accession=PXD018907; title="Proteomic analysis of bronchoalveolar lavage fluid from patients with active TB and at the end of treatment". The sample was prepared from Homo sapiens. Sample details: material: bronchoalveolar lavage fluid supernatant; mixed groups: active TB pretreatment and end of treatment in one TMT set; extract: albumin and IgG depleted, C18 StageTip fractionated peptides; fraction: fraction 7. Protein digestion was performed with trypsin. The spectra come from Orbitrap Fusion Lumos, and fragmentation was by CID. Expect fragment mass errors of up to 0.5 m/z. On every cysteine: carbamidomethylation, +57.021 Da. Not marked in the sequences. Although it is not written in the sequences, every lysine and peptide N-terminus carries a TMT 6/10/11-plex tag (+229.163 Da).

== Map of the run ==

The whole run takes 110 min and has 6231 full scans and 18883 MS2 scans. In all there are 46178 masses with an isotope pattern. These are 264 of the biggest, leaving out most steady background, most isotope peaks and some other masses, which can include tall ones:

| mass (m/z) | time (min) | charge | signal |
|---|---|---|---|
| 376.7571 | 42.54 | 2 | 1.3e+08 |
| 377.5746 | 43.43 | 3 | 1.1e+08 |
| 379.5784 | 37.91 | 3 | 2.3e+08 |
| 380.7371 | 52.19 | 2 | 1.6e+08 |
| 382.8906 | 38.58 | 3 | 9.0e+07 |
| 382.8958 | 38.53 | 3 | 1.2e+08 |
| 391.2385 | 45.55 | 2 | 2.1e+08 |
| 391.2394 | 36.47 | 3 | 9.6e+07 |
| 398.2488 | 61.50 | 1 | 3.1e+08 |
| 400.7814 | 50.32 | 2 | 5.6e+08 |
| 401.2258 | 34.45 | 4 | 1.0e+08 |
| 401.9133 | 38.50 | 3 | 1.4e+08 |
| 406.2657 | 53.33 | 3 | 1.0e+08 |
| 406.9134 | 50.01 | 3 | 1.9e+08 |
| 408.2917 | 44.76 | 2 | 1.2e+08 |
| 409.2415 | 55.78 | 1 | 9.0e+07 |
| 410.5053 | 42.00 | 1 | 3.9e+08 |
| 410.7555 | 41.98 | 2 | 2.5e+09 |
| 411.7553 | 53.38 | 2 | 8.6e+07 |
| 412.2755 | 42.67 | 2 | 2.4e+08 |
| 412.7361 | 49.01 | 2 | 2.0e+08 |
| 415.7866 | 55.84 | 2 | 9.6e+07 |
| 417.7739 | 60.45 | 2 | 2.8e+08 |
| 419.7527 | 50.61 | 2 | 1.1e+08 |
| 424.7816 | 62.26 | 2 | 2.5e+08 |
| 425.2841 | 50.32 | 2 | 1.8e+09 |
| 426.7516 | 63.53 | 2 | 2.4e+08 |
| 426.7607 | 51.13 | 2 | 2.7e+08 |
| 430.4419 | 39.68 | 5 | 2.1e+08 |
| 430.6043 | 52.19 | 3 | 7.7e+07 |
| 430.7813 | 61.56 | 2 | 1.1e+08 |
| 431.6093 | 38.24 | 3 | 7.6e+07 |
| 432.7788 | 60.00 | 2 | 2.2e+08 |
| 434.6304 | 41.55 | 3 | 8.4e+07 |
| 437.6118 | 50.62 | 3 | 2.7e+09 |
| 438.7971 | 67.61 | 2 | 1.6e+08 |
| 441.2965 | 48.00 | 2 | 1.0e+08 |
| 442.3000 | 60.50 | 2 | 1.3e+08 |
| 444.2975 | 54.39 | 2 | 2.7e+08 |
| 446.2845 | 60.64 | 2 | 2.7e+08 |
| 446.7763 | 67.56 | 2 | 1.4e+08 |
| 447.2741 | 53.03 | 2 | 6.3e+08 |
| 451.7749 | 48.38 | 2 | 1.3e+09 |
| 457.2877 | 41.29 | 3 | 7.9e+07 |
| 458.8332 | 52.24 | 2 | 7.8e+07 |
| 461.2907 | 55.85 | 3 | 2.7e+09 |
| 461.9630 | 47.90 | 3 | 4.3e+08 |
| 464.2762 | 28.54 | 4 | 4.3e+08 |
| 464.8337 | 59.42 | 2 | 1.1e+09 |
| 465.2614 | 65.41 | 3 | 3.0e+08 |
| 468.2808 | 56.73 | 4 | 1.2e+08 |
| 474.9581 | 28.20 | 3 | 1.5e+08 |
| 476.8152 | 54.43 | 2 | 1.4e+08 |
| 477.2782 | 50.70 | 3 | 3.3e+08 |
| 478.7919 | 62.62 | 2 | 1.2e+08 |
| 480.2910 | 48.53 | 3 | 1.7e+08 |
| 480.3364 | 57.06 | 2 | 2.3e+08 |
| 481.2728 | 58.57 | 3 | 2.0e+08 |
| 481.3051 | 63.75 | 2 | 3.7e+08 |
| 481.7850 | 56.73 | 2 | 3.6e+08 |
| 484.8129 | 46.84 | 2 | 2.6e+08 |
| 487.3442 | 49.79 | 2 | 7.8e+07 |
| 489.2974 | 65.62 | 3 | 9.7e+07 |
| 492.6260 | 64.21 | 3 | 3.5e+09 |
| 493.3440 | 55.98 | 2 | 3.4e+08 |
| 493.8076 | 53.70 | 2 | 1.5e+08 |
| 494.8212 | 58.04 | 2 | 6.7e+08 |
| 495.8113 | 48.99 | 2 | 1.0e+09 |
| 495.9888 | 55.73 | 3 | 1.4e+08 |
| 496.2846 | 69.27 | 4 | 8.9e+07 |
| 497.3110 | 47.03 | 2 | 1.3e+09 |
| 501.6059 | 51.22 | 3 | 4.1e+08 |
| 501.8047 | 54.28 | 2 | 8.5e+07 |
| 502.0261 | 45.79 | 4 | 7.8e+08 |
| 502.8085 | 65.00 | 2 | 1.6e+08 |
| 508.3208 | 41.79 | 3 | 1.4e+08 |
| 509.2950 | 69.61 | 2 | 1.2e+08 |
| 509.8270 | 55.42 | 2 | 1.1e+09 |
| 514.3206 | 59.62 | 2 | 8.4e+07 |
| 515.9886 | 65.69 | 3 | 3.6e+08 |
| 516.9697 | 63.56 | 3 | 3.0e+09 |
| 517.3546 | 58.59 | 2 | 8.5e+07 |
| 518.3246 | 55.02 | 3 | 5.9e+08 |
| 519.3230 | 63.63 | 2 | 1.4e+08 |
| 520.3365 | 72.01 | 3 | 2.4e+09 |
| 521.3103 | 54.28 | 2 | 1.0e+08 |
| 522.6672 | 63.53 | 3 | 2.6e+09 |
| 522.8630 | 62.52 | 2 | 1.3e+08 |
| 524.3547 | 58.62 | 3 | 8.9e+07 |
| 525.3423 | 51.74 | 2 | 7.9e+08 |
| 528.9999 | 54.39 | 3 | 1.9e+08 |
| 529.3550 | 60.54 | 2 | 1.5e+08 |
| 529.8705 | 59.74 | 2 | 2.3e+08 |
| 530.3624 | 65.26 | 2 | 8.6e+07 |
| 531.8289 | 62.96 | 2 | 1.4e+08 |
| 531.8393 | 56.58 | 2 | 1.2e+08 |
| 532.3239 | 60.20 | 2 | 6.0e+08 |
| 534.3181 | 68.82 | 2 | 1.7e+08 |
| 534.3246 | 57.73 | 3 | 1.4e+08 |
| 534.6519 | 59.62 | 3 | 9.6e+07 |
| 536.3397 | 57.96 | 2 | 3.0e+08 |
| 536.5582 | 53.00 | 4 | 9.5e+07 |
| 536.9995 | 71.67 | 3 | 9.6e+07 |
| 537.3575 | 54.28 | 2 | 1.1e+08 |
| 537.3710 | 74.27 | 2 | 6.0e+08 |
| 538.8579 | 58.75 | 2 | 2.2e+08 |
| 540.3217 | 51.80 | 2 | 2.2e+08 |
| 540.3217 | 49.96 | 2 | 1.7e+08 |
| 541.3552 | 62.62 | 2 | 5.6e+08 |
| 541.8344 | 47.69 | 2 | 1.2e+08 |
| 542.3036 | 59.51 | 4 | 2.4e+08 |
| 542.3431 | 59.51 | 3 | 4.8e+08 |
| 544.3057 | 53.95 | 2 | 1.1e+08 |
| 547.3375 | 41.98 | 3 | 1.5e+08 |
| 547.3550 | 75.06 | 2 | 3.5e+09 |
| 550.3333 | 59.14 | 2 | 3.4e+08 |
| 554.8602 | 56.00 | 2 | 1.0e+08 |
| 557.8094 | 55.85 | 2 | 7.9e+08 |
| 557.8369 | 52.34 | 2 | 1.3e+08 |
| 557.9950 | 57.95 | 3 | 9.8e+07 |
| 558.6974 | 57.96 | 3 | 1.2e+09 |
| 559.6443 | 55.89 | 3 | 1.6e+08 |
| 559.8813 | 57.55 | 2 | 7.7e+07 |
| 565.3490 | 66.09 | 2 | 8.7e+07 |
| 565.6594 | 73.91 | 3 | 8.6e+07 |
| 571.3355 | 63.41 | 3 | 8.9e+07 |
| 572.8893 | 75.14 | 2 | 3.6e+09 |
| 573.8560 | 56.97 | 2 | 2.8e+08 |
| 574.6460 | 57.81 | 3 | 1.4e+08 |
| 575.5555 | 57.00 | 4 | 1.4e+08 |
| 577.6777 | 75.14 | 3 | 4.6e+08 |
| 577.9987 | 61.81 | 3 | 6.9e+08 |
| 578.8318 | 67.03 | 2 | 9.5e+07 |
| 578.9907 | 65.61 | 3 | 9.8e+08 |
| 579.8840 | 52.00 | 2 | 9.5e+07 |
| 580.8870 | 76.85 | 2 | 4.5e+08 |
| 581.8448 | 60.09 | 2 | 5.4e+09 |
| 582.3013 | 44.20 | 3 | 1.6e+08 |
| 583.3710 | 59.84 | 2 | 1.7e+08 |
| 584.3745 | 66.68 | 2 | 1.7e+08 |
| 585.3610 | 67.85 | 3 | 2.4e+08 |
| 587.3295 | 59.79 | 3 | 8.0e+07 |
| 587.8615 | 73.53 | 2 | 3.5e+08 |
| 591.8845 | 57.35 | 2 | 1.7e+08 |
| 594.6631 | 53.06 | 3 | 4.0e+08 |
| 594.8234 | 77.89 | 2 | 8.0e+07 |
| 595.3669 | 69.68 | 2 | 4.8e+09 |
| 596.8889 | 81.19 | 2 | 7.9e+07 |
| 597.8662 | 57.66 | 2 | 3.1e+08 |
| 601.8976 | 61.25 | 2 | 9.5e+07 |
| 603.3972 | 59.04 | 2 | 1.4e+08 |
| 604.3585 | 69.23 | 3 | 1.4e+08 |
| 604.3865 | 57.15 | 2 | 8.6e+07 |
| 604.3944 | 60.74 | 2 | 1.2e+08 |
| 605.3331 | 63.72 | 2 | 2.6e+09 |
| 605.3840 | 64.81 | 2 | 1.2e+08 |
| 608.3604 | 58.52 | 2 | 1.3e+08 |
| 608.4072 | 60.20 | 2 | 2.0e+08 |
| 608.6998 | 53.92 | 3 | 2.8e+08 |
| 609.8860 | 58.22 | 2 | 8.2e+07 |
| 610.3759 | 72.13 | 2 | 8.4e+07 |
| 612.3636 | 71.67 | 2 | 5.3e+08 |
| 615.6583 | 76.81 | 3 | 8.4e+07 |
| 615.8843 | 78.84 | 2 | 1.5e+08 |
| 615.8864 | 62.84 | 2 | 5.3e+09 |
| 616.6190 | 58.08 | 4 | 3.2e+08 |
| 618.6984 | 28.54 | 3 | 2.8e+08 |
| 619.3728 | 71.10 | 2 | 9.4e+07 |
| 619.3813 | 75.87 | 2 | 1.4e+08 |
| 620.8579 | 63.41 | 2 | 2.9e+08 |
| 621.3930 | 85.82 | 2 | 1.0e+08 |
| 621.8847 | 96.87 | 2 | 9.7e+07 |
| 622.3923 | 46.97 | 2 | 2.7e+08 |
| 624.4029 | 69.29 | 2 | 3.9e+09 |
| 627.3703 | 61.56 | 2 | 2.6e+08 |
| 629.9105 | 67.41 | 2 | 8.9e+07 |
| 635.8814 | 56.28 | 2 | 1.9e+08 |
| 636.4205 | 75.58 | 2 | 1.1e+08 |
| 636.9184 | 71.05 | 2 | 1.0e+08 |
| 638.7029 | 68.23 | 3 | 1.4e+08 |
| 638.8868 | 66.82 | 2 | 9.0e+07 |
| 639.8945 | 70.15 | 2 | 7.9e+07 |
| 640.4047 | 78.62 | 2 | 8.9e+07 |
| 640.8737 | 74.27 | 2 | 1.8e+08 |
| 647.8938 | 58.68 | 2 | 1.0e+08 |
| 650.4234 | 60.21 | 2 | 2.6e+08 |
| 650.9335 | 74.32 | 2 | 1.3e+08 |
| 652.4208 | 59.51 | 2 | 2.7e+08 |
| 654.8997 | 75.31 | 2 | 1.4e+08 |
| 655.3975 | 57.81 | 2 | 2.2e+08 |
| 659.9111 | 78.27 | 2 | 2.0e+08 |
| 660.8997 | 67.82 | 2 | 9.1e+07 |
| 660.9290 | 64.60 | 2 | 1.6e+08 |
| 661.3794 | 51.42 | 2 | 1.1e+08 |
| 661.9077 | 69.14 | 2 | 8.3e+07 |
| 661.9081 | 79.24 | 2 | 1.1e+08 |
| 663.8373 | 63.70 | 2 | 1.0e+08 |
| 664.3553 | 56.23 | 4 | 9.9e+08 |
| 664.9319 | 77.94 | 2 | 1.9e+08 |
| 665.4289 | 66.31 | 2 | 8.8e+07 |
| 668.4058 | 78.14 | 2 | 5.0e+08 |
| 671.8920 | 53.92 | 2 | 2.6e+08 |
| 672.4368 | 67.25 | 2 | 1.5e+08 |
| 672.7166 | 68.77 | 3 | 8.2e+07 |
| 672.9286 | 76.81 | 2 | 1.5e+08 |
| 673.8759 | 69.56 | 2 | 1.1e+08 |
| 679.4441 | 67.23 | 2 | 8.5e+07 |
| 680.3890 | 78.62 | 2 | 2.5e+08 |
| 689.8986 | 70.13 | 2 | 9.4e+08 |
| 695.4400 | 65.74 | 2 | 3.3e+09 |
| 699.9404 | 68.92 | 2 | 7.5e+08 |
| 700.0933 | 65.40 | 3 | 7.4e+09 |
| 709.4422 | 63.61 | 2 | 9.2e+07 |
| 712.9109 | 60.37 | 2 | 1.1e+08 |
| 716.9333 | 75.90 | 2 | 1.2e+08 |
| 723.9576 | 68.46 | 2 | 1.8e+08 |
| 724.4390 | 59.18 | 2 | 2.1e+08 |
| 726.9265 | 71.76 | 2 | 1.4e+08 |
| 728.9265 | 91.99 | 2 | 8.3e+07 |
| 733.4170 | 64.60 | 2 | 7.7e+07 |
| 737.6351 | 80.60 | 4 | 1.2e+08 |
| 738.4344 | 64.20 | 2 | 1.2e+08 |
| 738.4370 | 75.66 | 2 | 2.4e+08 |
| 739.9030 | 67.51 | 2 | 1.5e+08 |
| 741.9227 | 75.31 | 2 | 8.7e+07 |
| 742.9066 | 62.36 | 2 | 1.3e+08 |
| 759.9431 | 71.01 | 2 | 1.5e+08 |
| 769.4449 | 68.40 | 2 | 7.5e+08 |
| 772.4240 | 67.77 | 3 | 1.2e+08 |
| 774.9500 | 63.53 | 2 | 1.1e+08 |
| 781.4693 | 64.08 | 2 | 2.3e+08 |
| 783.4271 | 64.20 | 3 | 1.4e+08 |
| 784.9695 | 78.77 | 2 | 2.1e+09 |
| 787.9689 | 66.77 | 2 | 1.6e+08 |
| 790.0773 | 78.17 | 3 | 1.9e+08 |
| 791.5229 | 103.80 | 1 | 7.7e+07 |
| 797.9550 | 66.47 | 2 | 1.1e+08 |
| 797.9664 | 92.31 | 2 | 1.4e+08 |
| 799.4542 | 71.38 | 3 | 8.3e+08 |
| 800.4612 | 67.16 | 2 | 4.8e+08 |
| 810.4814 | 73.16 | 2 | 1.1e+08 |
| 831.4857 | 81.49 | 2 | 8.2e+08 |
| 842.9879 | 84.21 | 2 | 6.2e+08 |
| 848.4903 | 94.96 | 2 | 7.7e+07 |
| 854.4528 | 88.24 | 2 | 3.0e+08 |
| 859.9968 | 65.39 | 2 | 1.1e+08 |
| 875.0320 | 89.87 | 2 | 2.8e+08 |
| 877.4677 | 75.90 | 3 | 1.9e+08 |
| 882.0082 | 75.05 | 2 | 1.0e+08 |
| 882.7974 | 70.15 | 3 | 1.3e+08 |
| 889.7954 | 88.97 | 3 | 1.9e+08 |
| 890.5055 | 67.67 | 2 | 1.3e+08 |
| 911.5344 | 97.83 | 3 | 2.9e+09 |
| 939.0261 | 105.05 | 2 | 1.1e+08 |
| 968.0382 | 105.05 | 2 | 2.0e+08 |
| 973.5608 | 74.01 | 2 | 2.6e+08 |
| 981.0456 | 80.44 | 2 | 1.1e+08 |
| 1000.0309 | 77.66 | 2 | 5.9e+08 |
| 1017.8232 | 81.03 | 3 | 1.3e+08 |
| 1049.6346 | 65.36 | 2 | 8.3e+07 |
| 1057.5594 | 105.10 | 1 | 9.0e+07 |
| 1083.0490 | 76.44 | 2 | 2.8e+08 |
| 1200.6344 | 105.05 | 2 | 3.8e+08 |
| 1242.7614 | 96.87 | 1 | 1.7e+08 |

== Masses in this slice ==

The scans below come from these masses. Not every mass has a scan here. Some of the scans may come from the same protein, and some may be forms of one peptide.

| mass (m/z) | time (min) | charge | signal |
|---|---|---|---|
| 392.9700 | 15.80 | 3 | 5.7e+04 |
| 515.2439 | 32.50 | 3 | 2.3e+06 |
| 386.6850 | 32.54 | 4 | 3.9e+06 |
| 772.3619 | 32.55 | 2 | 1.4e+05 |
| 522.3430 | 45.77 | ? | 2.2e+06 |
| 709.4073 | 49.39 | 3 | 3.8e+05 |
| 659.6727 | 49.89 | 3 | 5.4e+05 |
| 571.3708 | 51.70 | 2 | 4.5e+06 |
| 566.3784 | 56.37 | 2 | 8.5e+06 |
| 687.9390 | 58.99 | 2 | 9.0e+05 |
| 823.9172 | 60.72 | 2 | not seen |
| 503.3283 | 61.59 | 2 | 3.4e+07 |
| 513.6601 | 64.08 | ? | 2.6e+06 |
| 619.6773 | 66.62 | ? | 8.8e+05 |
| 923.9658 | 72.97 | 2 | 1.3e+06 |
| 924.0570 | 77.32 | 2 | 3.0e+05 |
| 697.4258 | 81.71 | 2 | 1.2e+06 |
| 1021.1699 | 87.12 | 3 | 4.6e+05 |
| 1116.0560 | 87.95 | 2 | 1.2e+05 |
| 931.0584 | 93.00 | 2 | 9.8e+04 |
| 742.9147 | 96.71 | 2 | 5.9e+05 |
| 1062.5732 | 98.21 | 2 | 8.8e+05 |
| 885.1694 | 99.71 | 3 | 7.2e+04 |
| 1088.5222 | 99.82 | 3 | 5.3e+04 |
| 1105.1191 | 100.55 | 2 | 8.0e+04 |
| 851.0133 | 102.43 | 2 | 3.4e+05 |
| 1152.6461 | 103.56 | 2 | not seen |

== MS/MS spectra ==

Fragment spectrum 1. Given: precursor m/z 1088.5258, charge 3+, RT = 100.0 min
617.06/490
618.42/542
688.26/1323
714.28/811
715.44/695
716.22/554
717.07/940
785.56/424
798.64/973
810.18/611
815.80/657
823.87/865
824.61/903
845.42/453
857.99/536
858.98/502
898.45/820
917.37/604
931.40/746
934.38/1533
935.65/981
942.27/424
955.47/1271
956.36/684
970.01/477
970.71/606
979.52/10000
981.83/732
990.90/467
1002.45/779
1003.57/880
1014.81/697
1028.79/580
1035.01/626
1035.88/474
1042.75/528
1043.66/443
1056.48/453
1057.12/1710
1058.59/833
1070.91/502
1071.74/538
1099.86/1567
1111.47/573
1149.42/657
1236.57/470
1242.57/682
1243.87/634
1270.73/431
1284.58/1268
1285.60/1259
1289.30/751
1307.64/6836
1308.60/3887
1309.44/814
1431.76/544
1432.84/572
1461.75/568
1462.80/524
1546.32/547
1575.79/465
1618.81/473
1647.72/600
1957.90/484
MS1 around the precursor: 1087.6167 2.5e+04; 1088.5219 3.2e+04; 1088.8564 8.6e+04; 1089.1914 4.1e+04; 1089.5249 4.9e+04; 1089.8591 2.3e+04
Labelled peaks:
1307.64,b10
1308.60,b10 13C
688.26,y6 or b4
955.47,y9
1284.58,y13
1285.60,y13 13C
823.87,b14(2+)
898.45,y8
1002.45,b7
931.40,b6
956.36,y9 13C
1149.42,b8
1111.47,b19(2+)
1432.84,y14 13C
1461.75,b12
1431.76,y14
1462.80,b12 13C
970.01,y19-H2O(2+)
1236.57,b9
1575.79,b13
845.42,y16(2+)
Sequence: QLGCGWAM(ox)SAPGNAWFGQGSGPIALDDVR (0.99)
Source protein: Scavenger receptor cysteine-rich domain-containing protein DMBT1 (DMBT1, Q9UGM3)

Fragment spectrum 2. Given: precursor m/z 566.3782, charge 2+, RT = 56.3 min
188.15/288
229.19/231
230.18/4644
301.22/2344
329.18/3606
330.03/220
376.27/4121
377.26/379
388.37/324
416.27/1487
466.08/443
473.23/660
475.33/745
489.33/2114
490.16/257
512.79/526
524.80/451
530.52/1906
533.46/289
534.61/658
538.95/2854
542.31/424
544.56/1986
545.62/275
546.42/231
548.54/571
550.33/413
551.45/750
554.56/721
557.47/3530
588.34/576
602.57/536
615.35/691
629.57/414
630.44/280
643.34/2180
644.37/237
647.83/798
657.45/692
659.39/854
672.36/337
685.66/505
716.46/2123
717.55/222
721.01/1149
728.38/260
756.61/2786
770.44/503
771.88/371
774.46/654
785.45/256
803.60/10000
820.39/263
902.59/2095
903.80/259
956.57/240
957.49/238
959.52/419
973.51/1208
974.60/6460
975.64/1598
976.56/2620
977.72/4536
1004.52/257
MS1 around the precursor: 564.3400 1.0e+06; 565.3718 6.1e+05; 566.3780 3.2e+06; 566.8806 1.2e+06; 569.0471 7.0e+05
Labelled peaks:
803.60,y6
376.27,y1
329.18,b1
557.47,precursor-H2O(2+)
756.61,b6
301.22,a1
643.34,b5
716.46,y5
489.33,y2
416.27,b2
659.39,y4
615.35,a5
473.23,b3
602.57,y3
377.26,y1 13C
388.37,a2
490.16,y2 13C
785.45,y6-H2O
644.37,b5 13C
717.55,y5 13C
Sequence: VSGGIIK (0.99)
Source protein: Scavenger receptor cysteine-rich domain-containing protein DMBT1 (DMBT1, Q9UGM3) (or a close relative)

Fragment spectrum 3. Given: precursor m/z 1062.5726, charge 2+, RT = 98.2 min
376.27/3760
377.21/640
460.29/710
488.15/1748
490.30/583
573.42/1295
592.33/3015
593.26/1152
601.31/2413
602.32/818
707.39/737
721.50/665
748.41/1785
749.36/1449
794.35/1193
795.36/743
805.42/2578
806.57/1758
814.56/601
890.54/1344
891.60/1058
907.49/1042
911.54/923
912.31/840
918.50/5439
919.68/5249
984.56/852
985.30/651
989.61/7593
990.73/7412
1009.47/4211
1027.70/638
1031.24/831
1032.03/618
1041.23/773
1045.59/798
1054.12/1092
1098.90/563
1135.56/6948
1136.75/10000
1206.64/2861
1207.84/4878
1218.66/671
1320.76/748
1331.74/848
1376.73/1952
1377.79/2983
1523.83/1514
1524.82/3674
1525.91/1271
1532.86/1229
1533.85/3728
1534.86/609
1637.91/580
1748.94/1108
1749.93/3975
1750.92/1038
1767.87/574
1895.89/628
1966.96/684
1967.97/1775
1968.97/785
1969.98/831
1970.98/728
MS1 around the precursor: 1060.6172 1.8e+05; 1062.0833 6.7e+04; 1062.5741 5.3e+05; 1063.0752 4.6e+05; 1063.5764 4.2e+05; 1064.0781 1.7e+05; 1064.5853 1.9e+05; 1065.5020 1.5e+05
Labelled peaks:
989.61,b8
1135.56,y8
918.50,b7
376.27,y1
592.33,y3
1206.64,y9
805.42,b6
601.31,b4
1376.73,y11
748.41,b5
488.15,b3
1523.83,y12
890.54,a7
573.42,a4
1532.86,b13
794.35,y5
593.26,y3 13C
1748.94,b15
907.49,y6
602.32,b4 13C
795.36,y5 13C
707.39,y4
460.29,a3
377.21,y1 13C
Sequence: GNSIFGLAPMLSDTDK (0.99)
Source protein: Alkaline phosphatase, tissue-nonspecific isozyme (ALPL, P05186)

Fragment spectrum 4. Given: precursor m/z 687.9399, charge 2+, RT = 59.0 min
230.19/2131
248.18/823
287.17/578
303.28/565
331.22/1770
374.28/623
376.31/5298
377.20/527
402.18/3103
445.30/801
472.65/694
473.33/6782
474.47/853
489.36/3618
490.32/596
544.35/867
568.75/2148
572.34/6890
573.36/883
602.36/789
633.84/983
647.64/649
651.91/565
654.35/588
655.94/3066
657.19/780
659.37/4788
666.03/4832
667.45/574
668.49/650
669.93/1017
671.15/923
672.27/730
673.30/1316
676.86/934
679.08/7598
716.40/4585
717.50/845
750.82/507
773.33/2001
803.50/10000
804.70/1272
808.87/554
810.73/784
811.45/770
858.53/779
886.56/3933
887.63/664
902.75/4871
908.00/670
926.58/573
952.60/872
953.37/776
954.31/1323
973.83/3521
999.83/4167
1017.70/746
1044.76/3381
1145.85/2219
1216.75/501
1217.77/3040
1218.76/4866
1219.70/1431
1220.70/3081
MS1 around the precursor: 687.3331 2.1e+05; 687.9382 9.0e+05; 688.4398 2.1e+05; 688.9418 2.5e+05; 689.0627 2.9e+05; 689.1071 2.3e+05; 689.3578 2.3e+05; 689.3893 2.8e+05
Relative to scan 2, the neutral mass is about 243.12 Da heavier. Shared peaks include that scan's y1, y2, y3 and y6. Moved by the same mass: that scan's b1 to 572.34 (b4 here), b5 to 886.56 (b8 here), y4 to 902.75 (y7 here).
Labelled peaks:
803.50,y6
679.08,precursor-H2O(2+)
572.34,b4
473.33,b3
376.31,y1
902.75,y7
659.37,b5 or y4
716.40,y5 or b6
886.56,b8
489.36,y2
1044.76,y9
402.18,b2
773.33,b7
331.22,b1
804.70,y6 13C
573.36,b4 13C
544.35,a4
474.47,b3 13C
445.30,a3
602.36,y3
858.53,a8
887.63,b8 13C
374.28,a2
490.32,y2 13C
303.28,a1
377.20,y1 13C
Sequence: TAAVSGGIIK (0.99)
Source protein: Scavenger receptor cysteine-rich domain-containing protein DMBT1 (DMBT1, Q9UGM3)

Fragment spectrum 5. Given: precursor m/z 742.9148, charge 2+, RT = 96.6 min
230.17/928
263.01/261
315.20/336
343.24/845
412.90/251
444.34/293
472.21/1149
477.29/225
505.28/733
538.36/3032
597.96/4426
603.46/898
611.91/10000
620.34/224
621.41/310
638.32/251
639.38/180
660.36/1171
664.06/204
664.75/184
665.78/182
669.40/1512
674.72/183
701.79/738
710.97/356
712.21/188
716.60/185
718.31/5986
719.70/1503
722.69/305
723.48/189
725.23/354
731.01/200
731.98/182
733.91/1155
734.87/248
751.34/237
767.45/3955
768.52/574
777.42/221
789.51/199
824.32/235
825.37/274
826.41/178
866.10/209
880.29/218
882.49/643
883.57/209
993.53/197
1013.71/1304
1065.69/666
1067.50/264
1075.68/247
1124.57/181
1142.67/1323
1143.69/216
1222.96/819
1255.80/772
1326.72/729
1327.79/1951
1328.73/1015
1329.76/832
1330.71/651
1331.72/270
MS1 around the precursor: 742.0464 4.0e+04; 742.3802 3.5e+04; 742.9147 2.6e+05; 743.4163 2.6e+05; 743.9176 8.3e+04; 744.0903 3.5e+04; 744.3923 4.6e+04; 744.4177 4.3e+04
Labelled peaks:
611.91,b6(2+)
718.31,b4
767.45,y4
538.36,b5(2+)
1142.67,y7
1013.71,y6
660.36,b7(2+)
733.91,precursor-H2O(2+)
472.21,b2
603.46,b3
343.24,b1
1222.96,b6
882.49,y5
768.52,y4 13C
315.20,a1
444.34,a2
263.01,y2
1075.68,b5
1143.69,y7 13C
883.57,y5 13C
1124.57,y7-H2O
Sequence: LEMDKFPF (0.99)
Source protein: Alkaline phosphatase, tissue-nonspecific isozyme (ALPL, P05186)

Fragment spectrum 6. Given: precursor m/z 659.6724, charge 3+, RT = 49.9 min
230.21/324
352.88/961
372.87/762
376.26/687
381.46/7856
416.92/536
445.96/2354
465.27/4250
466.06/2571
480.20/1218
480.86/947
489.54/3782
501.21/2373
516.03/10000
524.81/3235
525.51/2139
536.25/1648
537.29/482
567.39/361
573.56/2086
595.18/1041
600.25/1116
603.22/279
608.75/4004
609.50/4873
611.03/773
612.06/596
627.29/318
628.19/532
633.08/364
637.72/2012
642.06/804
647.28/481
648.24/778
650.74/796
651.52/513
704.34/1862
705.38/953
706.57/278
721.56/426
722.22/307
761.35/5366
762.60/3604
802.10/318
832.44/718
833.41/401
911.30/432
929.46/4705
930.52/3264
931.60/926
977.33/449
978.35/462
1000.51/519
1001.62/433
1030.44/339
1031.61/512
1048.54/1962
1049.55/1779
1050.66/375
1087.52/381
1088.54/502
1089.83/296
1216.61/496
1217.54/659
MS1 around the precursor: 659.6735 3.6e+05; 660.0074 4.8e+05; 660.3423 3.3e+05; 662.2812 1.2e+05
Labelled peaks:
381.46,y4(2+)
761.35,y4
929.46,y6
465.27,y6(2+)
608.75,b9(2+)
489.54,b6(2+)
930.52,y6 13C
524.81,b7(2+)
501.21,y7(2+)
445.96,b5(2+)
573.56,b8(2+)
637.72,y9(2+)
1048.54,b7
704.34,b4
536.25,y2
480.20,b2
600.25,b9-H2O(2+) or b9-NH3(2+)
352.88,b4(2+)
705.38,b4 13C
648.24,b10-H2O(2+)
832.44,y5
376.26,y1
1000.51,y7
1216.61,b9
537.29,y2 13C
647.28,y3-NH3
977.33,b6
721.56,b11(2+)
833.41,y5 13C
1087.52,y8
567.39,b3
1030.44,b7-H2O
Sequence: SYSHWSAPAPQCK (0.99)
Source protein: C4b-binding protein alpha chain (C4BPA, P04003)

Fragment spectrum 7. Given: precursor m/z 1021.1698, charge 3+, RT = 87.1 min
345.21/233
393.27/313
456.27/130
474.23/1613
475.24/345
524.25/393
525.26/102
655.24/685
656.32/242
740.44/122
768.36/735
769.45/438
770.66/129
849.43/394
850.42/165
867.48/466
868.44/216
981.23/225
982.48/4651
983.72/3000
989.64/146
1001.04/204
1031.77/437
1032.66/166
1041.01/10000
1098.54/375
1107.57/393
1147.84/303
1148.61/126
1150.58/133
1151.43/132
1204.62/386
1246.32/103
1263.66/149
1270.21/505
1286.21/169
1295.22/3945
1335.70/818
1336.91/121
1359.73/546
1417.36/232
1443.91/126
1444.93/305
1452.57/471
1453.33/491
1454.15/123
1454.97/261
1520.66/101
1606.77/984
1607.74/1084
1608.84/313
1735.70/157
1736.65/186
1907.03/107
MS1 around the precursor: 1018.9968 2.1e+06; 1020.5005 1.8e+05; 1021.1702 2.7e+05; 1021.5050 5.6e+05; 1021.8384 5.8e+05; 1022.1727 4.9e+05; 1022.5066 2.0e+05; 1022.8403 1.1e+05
Labelled peaks:
1041.01,y20(2+)
982.48,b6
474.23,y4
1607.74,y15-NH3
1606.77,y15-H2O
768.36,b4
655.24,b3
867.48,b5
524.25,b2
475.24,y4 13C
393.27,b1
1608.84,y15-NH3 13C
1147.84,y22(2+)
656.32,b3 13C
345.21,y3
868.44,b5 13C
1263.66,b9
525.26,b2 13C
Sequence: YMMIVDPAISSSGPAGSYRPYDEGLR (0.99)
Source protein: Lysosomal alpha-glucosidase (GAA, P10253)

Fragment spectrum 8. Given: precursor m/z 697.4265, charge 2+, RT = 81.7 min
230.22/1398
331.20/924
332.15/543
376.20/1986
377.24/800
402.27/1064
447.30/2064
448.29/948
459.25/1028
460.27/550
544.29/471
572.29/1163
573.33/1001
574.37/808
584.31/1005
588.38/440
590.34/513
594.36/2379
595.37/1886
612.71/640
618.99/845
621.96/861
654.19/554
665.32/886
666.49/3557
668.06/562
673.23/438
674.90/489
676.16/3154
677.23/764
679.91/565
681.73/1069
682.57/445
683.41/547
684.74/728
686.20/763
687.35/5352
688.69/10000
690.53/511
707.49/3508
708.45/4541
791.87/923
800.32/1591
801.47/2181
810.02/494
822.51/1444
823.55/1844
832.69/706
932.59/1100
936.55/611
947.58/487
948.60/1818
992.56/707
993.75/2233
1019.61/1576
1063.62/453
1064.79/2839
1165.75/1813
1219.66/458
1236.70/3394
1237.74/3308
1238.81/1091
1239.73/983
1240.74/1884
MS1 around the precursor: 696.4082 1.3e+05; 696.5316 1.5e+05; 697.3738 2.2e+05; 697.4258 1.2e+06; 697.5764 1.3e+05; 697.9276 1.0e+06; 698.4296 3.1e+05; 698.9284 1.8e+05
Labelled peaks:
688.69,precursor-H2O(2+)
687.35,b5
707.49,y4
594.36,y3
447.30,y2
376.20,y1
800.32,b6
822.51,y5
572.29,b4
402.27,b2
459.25,b3
331.20,b1
992.56,y7
690.53,y4-NH3
947.58,b7
544.29,a4
1063.62,y8
Sequence: TAGLDIFAK (0.99)
Source protein: Chloride intracellular channel protein 1 (CLIC1, O00299)

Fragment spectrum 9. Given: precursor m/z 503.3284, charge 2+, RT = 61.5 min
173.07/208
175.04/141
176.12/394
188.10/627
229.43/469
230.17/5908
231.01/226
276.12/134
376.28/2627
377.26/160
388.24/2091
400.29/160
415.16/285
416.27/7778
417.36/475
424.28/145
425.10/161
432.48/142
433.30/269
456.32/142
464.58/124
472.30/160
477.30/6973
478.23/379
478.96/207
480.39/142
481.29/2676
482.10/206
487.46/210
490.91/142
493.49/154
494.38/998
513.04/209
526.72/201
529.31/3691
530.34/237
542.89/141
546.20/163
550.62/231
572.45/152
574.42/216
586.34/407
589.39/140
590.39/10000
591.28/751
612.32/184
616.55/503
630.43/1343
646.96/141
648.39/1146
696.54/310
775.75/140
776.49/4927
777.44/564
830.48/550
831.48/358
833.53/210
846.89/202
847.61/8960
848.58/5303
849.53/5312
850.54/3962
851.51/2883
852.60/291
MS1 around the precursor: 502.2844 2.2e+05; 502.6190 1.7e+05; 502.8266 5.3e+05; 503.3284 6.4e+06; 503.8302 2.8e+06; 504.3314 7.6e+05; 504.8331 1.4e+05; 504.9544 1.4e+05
Labelled peaks: none
Sequence: not identified

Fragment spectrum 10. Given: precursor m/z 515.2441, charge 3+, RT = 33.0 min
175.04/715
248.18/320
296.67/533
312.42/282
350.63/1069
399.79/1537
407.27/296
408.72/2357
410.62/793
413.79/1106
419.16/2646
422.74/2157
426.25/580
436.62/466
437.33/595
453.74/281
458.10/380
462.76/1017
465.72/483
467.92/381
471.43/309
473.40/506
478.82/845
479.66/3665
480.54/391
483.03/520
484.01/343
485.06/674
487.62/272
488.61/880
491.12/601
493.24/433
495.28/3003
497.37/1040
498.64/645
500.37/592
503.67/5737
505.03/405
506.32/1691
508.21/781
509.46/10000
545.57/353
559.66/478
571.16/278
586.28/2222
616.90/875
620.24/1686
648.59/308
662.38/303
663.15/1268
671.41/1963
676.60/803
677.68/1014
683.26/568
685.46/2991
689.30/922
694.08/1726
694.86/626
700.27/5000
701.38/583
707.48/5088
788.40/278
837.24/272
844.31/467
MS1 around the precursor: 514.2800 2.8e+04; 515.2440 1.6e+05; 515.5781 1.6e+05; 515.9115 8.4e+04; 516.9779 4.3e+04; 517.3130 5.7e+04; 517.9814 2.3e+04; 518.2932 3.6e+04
Labelled peaks:
509.46,precursor-H2O(3+)
707.48,b4
700.27,y5
479.66,b6(2+)
685.46,b9(2+)
419.16,y6(2+)
586.28,y4
422.74,b5(2+)
620.24,b3 or y9-H2O(2+)
413.79,b5-H2O(2+)
350.63,y5(2+)
462.76,y7(2+)
689.30,b4-H2O
616.90,b8(2+)
175.04,y1
701.38,y5 13C
426.25,y3
473.40,b2
844.31,b5
837.24,y6
Sequence: GWFSHNCNHR (0.99)
Source protein: Scavenger receptor cysteine-rich domain-containing protein DMBT1 (DMBT1, Q9UGM3)

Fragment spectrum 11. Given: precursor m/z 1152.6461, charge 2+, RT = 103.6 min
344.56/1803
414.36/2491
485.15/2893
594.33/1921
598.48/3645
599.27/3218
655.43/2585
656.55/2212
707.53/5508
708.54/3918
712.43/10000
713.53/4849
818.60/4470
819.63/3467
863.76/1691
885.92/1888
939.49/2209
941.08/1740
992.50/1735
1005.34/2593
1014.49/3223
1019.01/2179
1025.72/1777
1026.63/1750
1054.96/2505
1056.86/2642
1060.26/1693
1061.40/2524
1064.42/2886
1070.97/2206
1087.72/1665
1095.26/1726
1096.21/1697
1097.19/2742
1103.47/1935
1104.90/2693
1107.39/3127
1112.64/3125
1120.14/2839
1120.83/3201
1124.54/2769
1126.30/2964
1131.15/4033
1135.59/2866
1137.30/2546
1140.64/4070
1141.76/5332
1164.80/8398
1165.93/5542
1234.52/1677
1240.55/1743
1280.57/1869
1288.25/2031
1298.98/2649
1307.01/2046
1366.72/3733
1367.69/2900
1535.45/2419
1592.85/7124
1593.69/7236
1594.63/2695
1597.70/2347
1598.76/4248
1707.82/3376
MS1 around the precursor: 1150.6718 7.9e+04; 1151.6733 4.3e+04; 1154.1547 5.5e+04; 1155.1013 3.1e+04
Relative to scan 8, the neutral mass is about 910.44 Da heavier. Recurring here: that scan's y3, y4 and y7. Moved by the same mass: scan 8's b5 to 1597.70 (b14 here).
Labelled peaks:
712.43,b5
1164.80,y9
1593.69,y13 13C
1592.85,y13
1165.93,y9 13C
707.53,y4
713.53,b5 13C
1140.64,b9
1366.72,y11
598.48,b4
1367.69,y11 13C
414.36,b2
1597.70,b14
594.33,y3
1025.72,b8
992.50,y7
Sequence: LAALNPESN(deam)TAGLDIFAK (0.95)
Source protein: Chloride intracellular channel protein 1 (CLIC1, O00299)

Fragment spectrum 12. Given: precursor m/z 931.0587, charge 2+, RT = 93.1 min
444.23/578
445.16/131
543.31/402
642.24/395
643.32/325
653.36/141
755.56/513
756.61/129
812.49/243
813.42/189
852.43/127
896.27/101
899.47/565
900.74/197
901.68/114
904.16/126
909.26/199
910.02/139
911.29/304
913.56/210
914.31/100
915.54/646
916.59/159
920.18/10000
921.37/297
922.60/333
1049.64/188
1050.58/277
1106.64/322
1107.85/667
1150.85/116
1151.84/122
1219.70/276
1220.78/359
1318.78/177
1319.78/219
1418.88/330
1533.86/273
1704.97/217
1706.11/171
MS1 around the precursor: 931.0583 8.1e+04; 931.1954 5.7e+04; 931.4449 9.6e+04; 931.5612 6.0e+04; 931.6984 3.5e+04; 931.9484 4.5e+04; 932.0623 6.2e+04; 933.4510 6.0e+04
Labelled peaks:
444.23,b2
755.56,b5
543.31,b3
642.24,b4
1106.64,y10
1219.70,y11
812.49,b6
445.16,b2 13C
756.61,b5 13C
Sequence: VDVVLGPIQLQTPPR (0.90)
Source protein: Scavenger receptor cysteine-rich domain-containing protein DMBT1 (DMBT1, Q9UGM3)

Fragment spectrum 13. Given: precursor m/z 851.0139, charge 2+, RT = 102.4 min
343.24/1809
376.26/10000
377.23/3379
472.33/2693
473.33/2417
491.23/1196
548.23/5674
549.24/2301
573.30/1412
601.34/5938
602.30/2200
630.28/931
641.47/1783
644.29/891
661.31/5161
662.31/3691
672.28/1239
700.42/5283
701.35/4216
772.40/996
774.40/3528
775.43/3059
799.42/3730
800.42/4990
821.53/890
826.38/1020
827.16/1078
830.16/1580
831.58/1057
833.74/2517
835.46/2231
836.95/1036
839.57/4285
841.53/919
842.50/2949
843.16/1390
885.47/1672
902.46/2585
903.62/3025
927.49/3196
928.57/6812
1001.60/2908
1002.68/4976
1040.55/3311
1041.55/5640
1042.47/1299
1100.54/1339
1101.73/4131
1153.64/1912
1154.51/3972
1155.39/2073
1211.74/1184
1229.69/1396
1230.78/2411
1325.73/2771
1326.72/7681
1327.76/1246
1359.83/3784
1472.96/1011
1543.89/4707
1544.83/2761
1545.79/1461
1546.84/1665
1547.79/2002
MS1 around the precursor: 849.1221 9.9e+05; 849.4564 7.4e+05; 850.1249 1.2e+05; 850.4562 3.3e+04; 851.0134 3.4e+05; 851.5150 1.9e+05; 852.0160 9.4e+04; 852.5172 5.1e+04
Labelled peaks:
376.26,y1
601.34,b3
548.23,y3
700.42,b4
661.31,y4
799.42,b5
774.40,y5
377.23,y1 13C
1040.55,b7
927.49,b6
1001.60,y7
1325.73,b10
472.33,b2
902.46,y6
549.24,y3 13C
602.30,b3 13C
1153.64,b8
343.24,b1
885.47,y6-NH3
573.30,a3
1229.69,y9
1100.54,y8
672.28,a4
491.23,y2
1211.74,y9-H2O
644.29,y4-NH3
Sequence: LEEVVQILGDK (0.99)
Source protein: Inosine triphosphate pyrophosphatase (ITPA, Q9BY32)

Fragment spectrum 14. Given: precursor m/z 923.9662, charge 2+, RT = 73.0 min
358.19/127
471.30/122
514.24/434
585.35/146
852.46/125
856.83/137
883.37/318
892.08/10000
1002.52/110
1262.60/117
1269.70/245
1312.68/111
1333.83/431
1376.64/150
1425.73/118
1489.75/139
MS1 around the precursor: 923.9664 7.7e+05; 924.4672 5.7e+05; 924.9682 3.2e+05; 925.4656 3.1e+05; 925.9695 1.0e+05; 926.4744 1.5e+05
Labelled peaks:
514.24,y5
1333.83,b10
1376.64,y13
585.35,y6
1489.75,y14
471.30,b2
1262.60,b9
1002.52,b7
Sequence: QLGCGWAM(ox)LAPGNAR (0.90)
Source protein: Scavenger receptor cysteine-rich domain-containing protein DMBT1 (DMBT1, Q9UGM3)

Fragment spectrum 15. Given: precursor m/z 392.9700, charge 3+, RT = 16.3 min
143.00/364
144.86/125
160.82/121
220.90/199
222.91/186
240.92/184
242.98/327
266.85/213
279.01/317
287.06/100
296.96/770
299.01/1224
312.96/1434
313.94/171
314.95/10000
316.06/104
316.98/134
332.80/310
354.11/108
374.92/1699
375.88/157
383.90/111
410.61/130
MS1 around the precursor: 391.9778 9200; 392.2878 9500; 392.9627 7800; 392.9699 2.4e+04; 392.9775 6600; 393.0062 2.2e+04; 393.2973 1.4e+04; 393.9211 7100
Labelled peaks: none
Sequence: none found

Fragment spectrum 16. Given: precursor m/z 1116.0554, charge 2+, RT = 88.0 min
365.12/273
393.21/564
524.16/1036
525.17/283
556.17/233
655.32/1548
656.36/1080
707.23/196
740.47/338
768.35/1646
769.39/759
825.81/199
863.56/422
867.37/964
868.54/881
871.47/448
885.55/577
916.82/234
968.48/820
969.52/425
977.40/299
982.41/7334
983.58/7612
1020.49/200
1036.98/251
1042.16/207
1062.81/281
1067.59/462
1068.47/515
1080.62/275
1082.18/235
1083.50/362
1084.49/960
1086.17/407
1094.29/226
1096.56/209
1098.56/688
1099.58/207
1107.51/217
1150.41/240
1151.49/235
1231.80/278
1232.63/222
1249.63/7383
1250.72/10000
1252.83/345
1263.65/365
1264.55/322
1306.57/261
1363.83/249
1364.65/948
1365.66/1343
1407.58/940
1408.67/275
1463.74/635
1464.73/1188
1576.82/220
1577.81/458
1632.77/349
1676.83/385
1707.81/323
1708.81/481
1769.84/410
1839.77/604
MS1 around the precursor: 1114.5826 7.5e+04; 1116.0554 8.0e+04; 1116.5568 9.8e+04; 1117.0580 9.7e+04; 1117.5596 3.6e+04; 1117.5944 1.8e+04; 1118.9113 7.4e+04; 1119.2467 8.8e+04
Compared with scan 7, this peptide measures about 830.39 Da lighter. Shared peaks include scan 7's b1, b2, b3, b4, b5, b6 and b9.
Labelled peaks:
1249.63,y13
982.41,b6
768.35,b4
655.32,b3
524.16,b2
867.37,b5
1364.65,y14
968.48,y10
769.39,b4 13C
1463.74,y15
393.21,b1
969.52,y10 13C
1263.65,b9
740.47,a4
1707.81,y17
1264.55,b9 13C
525.17,b2 13C
1576.82,y16
707.23,y7
Sequence: YMMIVDPAISSSGPAGSYR (0.99)
Source protein: Lysosomal alpha-glucosidase (GAA, P10253)

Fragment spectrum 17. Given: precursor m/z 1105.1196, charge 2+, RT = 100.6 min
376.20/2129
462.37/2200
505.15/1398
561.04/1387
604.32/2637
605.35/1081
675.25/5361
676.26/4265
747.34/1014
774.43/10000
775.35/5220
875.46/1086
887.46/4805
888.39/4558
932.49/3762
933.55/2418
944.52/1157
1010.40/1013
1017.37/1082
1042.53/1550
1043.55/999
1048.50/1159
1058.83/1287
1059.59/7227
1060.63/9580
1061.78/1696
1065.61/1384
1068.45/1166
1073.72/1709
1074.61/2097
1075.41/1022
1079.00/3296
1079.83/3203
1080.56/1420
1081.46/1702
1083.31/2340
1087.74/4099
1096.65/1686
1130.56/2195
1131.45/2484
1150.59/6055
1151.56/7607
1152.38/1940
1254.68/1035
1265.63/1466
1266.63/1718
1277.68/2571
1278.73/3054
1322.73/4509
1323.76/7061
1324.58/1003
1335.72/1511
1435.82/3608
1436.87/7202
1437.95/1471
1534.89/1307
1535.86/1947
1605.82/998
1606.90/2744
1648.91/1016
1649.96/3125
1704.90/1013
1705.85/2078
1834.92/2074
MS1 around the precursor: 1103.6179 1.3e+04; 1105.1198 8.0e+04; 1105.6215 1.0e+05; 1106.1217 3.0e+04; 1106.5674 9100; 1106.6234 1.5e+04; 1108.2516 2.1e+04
Labelled peaks:
774.43,y5 or b5
1059.59,b8
1150.59,y9
675.25,b4
887.46,b6
1322.73,y11
932.49,y7
1435.82,y12
604.32,y3
1277.68,b10
933.55,y7 13C
462.37,b2
1130.56,b9
376.20,y1
1042.53,b8-NH3
1265.63,y10
505.15,y2
1534.89,y13
944.52,b7
875.46,y6
605.35,y3 13C
1648.91,y14
1704.90,b15
1043.55,b8-NH3 13C
1605.82,b14
Sequence: TMVNVLGDAFGTGIVEK (0.99)
Source protein: Excitatory amino acid transporter 3 (SLC1A1, P43005)

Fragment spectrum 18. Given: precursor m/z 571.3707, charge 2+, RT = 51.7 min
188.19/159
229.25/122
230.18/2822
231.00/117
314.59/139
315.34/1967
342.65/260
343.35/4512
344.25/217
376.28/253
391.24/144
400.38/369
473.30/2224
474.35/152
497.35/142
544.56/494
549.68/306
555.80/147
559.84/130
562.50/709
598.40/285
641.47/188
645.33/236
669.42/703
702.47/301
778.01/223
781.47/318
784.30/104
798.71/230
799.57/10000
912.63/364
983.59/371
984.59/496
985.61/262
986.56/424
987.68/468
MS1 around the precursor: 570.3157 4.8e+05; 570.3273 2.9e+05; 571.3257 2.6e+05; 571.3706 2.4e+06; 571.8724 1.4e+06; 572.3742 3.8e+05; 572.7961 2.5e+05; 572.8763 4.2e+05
Labelled peaks:
799.57,y6
343.35,b1
473.30,y2
315.34,a1
562.50,precursor-H2O(2+)
669.42,b5
544.56,y3
400.38,y6(2+)
781.47,y6-H2O
702.47,y5
598.40,b4
376.28,y1
645.33,y4
474.35,y2 13C
Sequence: LPGTAPK (0.99)
Source protein: Immunoglobulin lambda variable 1-47 (IGLV1-47, P01700) (or a close relative)

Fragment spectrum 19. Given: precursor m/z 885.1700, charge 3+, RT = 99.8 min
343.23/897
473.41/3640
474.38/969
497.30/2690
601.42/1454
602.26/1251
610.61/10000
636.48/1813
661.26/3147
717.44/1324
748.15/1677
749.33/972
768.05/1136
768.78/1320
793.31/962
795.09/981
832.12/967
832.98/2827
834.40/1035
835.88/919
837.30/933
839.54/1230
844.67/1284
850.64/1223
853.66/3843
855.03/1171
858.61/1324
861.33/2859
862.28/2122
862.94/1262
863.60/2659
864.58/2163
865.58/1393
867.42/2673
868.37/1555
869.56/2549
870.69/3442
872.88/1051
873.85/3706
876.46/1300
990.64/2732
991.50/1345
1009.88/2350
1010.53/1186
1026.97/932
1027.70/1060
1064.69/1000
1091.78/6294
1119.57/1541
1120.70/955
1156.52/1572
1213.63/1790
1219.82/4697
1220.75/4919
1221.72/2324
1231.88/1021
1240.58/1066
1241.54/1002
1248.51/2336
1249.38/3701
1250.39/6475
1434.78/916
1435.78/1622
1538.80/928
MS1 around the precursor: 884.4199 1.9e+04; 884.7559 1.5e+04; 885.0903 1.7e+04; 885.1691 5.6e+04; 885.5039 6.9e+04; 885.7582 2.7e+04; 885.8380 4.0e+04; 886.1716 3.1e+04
Labelled peaks:
610.61,y6(2+) or b8(2+)
1091.78,y14(2+)
1220.75,b8
1219.82,y6
473.41,y2
661.26,y7(2+)
990.64,b6
1009.88,b13(2+)
1221.72,b8 13C
636.48,y3
1156.52,y15(2+)
1119.57,b7
601.42,b3
991.50,b6 13C
717.44,y8(2+)
768.05,y9(2+)
474.38,y2 13C
1120.70,b7 13C
1434.78,b10
343.23,b1
Sequence: IEEFLEETLTPEKYPK (0.99)
Source protein: Chloride intracellular channel protein 5 (CLIC5, Q9NZA1)

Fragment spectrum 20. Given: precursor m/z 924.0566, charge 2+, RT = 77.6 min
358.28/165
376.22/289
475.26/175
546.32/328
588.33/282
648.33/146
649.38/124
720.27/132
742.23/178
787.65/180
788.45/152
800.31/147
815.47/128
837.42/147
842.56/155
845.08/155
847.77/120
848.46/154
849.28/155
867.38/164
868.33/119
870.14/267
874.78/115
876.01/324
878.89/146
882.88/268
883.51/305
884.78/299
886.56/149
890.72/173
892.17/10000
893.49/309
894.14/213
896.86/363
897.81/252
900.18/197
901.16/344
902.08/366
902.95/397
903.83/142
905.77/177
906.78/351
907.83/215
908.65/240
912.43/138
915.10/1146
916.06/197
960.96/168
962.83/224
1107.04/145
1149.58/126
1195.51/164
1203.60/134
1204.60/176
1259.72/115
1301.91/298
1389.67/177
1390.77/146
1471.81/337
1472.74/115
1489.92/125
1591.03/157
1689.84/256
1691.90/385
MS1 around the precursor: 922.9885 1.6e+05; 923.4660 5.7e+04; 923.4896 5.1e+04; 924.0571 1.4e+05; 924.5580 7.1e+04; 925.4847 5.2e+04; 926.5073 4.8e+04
Labelled peaks:
915.10,precursor-H2O(2+)
546.32,b3
883.51,b7-NH3
1301.91,y10
376.22,y1
588.33,y3
Sequence: QTSPVSAM(ox)LVLVK (0.90)
Source protein: EGF-containing fibulin-like extracellular matrix protein 1 (EFEMP1, Q12805)

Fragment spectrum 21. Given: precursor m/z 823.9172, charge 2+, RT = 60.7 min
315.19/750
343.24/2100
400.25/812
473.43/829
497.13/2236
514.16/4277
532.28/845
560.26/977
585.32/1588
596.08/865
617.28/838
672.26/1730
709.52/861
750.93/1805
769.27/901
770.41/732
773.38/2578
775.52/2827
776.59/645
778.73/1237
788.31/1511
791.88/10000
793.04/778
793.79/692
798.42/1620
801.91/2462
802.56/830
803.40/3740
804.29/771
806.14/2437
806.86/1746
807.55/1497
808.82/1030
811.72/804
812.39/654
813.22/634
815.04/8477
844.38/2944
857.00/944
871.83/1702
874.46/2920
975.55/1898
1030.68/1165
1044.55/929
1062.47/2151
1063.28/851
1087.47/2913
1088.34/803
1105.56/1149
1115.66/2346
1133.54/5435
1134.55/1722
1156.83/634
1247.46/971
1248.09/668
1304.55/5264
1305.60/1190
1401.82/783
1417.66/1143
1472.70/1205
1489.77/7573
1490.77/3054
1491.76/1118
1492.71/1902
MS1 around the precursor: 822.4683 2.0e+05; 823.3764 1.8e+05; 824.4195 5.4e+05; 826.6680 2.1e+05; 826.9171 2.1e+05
Labelled peaks:
815.04,precursor-H2O(2+)
1133.54,b9
1304.55,y13
514.16,y5
803.40,b5
844.38,y9
874.46,b6
1087.47,y11
773.38,y8
497.13,y5-NH3
1062.47,b8
343.24,b1
975.55,b7
672.26,y7
1134.55,b9 13C
585.32,y6
1472.70,b13
1305.60,y13 13C
1105.56,a9
560.26,b3
1247.46,y12
1044.55,b8-H2O
1063.28,b8 13C
532.28,a3
617.28,b4
400.25,b2
1088.34,y11 13C
1401.82,b12
804.29,b5 13C
315.19,a1
Sequence: LGCGWATSAPGNAR (0.99)
Source protein: Scavenger receptor cysteine-rich domain-containing protein DMBT1 (DMBT1, Q9UGM3)

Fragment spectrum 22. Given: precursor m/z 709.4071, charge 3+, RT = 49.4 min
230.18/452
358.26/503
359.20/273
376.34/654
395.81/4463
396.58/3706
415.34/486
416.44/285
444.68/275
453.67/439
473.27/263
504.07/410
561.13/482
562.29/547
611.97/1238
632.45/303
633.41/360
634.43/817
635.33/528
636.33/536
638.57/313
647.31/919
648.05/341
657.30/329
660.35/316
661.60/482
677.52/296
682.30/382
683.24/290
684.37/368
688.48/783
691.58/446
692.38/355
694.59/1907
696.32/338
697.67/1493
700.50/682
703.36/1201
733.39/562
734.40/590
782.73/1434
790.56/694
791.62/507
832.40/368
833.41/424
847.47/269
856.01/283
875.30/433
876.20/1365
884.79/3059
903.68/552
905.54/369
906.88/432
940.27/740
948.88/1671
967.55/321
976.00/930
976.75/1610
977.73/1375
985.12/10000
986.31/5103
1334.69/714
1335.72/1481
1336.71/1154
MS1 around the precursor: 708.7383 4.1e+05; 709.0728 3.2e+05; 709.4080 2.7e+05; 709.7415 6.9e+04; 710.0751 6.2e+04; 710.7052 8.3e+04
Labelled peaks: none
Sequence: not identified

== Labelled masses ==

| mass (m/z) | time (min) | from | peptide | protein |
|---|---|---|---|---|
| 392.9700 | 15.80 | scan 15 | unknown | - |
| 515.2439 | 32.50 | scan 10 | GWFSHNCNHR | DMBT1 |
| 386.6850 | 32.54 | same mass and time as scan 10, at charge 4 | GWFSHNCNHR | DMBT1 |
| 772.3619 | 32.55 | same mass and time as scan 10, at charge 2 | GWFSHNCNHR | DMBT1 |
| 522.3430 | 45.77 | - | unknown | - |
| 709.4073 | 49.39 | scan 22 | unknown | - |
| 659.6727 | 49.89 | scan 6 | SYSHWSAPAPQCK | C4BPA |
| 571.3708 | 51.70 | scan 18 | LPGTAPK | IGLV1-47 (or a close relative) |
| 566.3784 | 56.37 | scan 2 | VSGGIIK | DMBT1 (or a close relative) |
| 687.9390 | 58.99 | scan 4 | TAAVSGGIIK | DMBT1 |
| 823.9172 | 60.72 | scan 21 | LGCGWATSAPGNAR | DMBT1 |
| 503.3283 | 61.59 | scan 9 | unknown | - |
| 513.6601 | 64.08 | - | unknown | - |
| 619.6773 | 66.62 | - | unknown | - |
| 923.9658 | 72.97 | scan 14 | QLGCGWAM(ox)LAPGNAR | DMBT1 |
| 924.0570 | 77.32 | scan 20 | QTSPVSAM(ox)LVLVK | EFEMP1 |
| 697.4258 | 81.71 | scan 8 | TAGLDIFAK | CLIC1 |
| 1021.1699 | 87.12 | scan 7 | YMMIVDPAISSSGPAGSYRPYDEGLR | GAA |
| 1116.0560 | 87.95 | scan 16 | YMMIVDPAISSSGPAGSYR | GAA |
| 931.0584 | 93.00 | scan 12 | VDVVLGPIQLQTPPR | DMBT1 |
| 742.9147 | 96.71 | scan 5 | LEMDKFPF | ALPL |
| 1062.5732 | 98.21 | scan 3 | GNSIFGLAPMLSDTDK | ALPL |
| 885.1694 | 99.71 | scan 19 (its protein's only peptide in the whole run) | IEEFLEETLTPEKYPK | CLIC5 (rests on one peptide) |
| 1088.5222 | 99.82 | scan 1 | QLGCGWAM(ox)SAPGNAWFGQGSGPIALDDVR | DMBT1 |
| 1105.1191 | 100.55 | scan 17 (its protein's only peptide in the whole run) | TMVNVLGDAFGTGIVEK | SLC1A1 (rests on one peptide) |
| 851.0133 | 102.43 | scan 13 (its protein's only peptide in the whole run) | LEEVVQILGDK | ITPA (rests on one peptide) |
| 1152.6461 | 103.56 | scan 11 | LAALNPESN(deam)TAGLDIFAK | CLIC1 |

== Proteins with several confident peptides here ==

- Scans 1, 2, 4, 10, 12, 14 and 21: 7 peptides of Scavenger receptor cysteine-rich domain-containing protein DMBT1 (DMBT1, Q9UGM3). These scans cover residues 142-170, 404-417, 534-548, 1969-1978, 2198-2207 and 2393-2407 of its 2413 residues. 1 of the peptides could also come from a close relative.
- Scans 3 and 5: 2 peptides of Alkaline phosphatase, tissue-nonspecific isozyme (ALPL, P05186). These scans cover residues 87-94 and 392-407 of its 524 residues.
- Scans 7 and 16: 2 peptides of Lysosomal alpha-glucosidase (GAA, P10253). These scans cover residues 438-463 of its 952 residues.
- Scans 8 and 11: 2 peptides of Chloride intracellular channel protein 1 (CLIC1, O00299). These scans cover residues 96-113 of its 241 residues.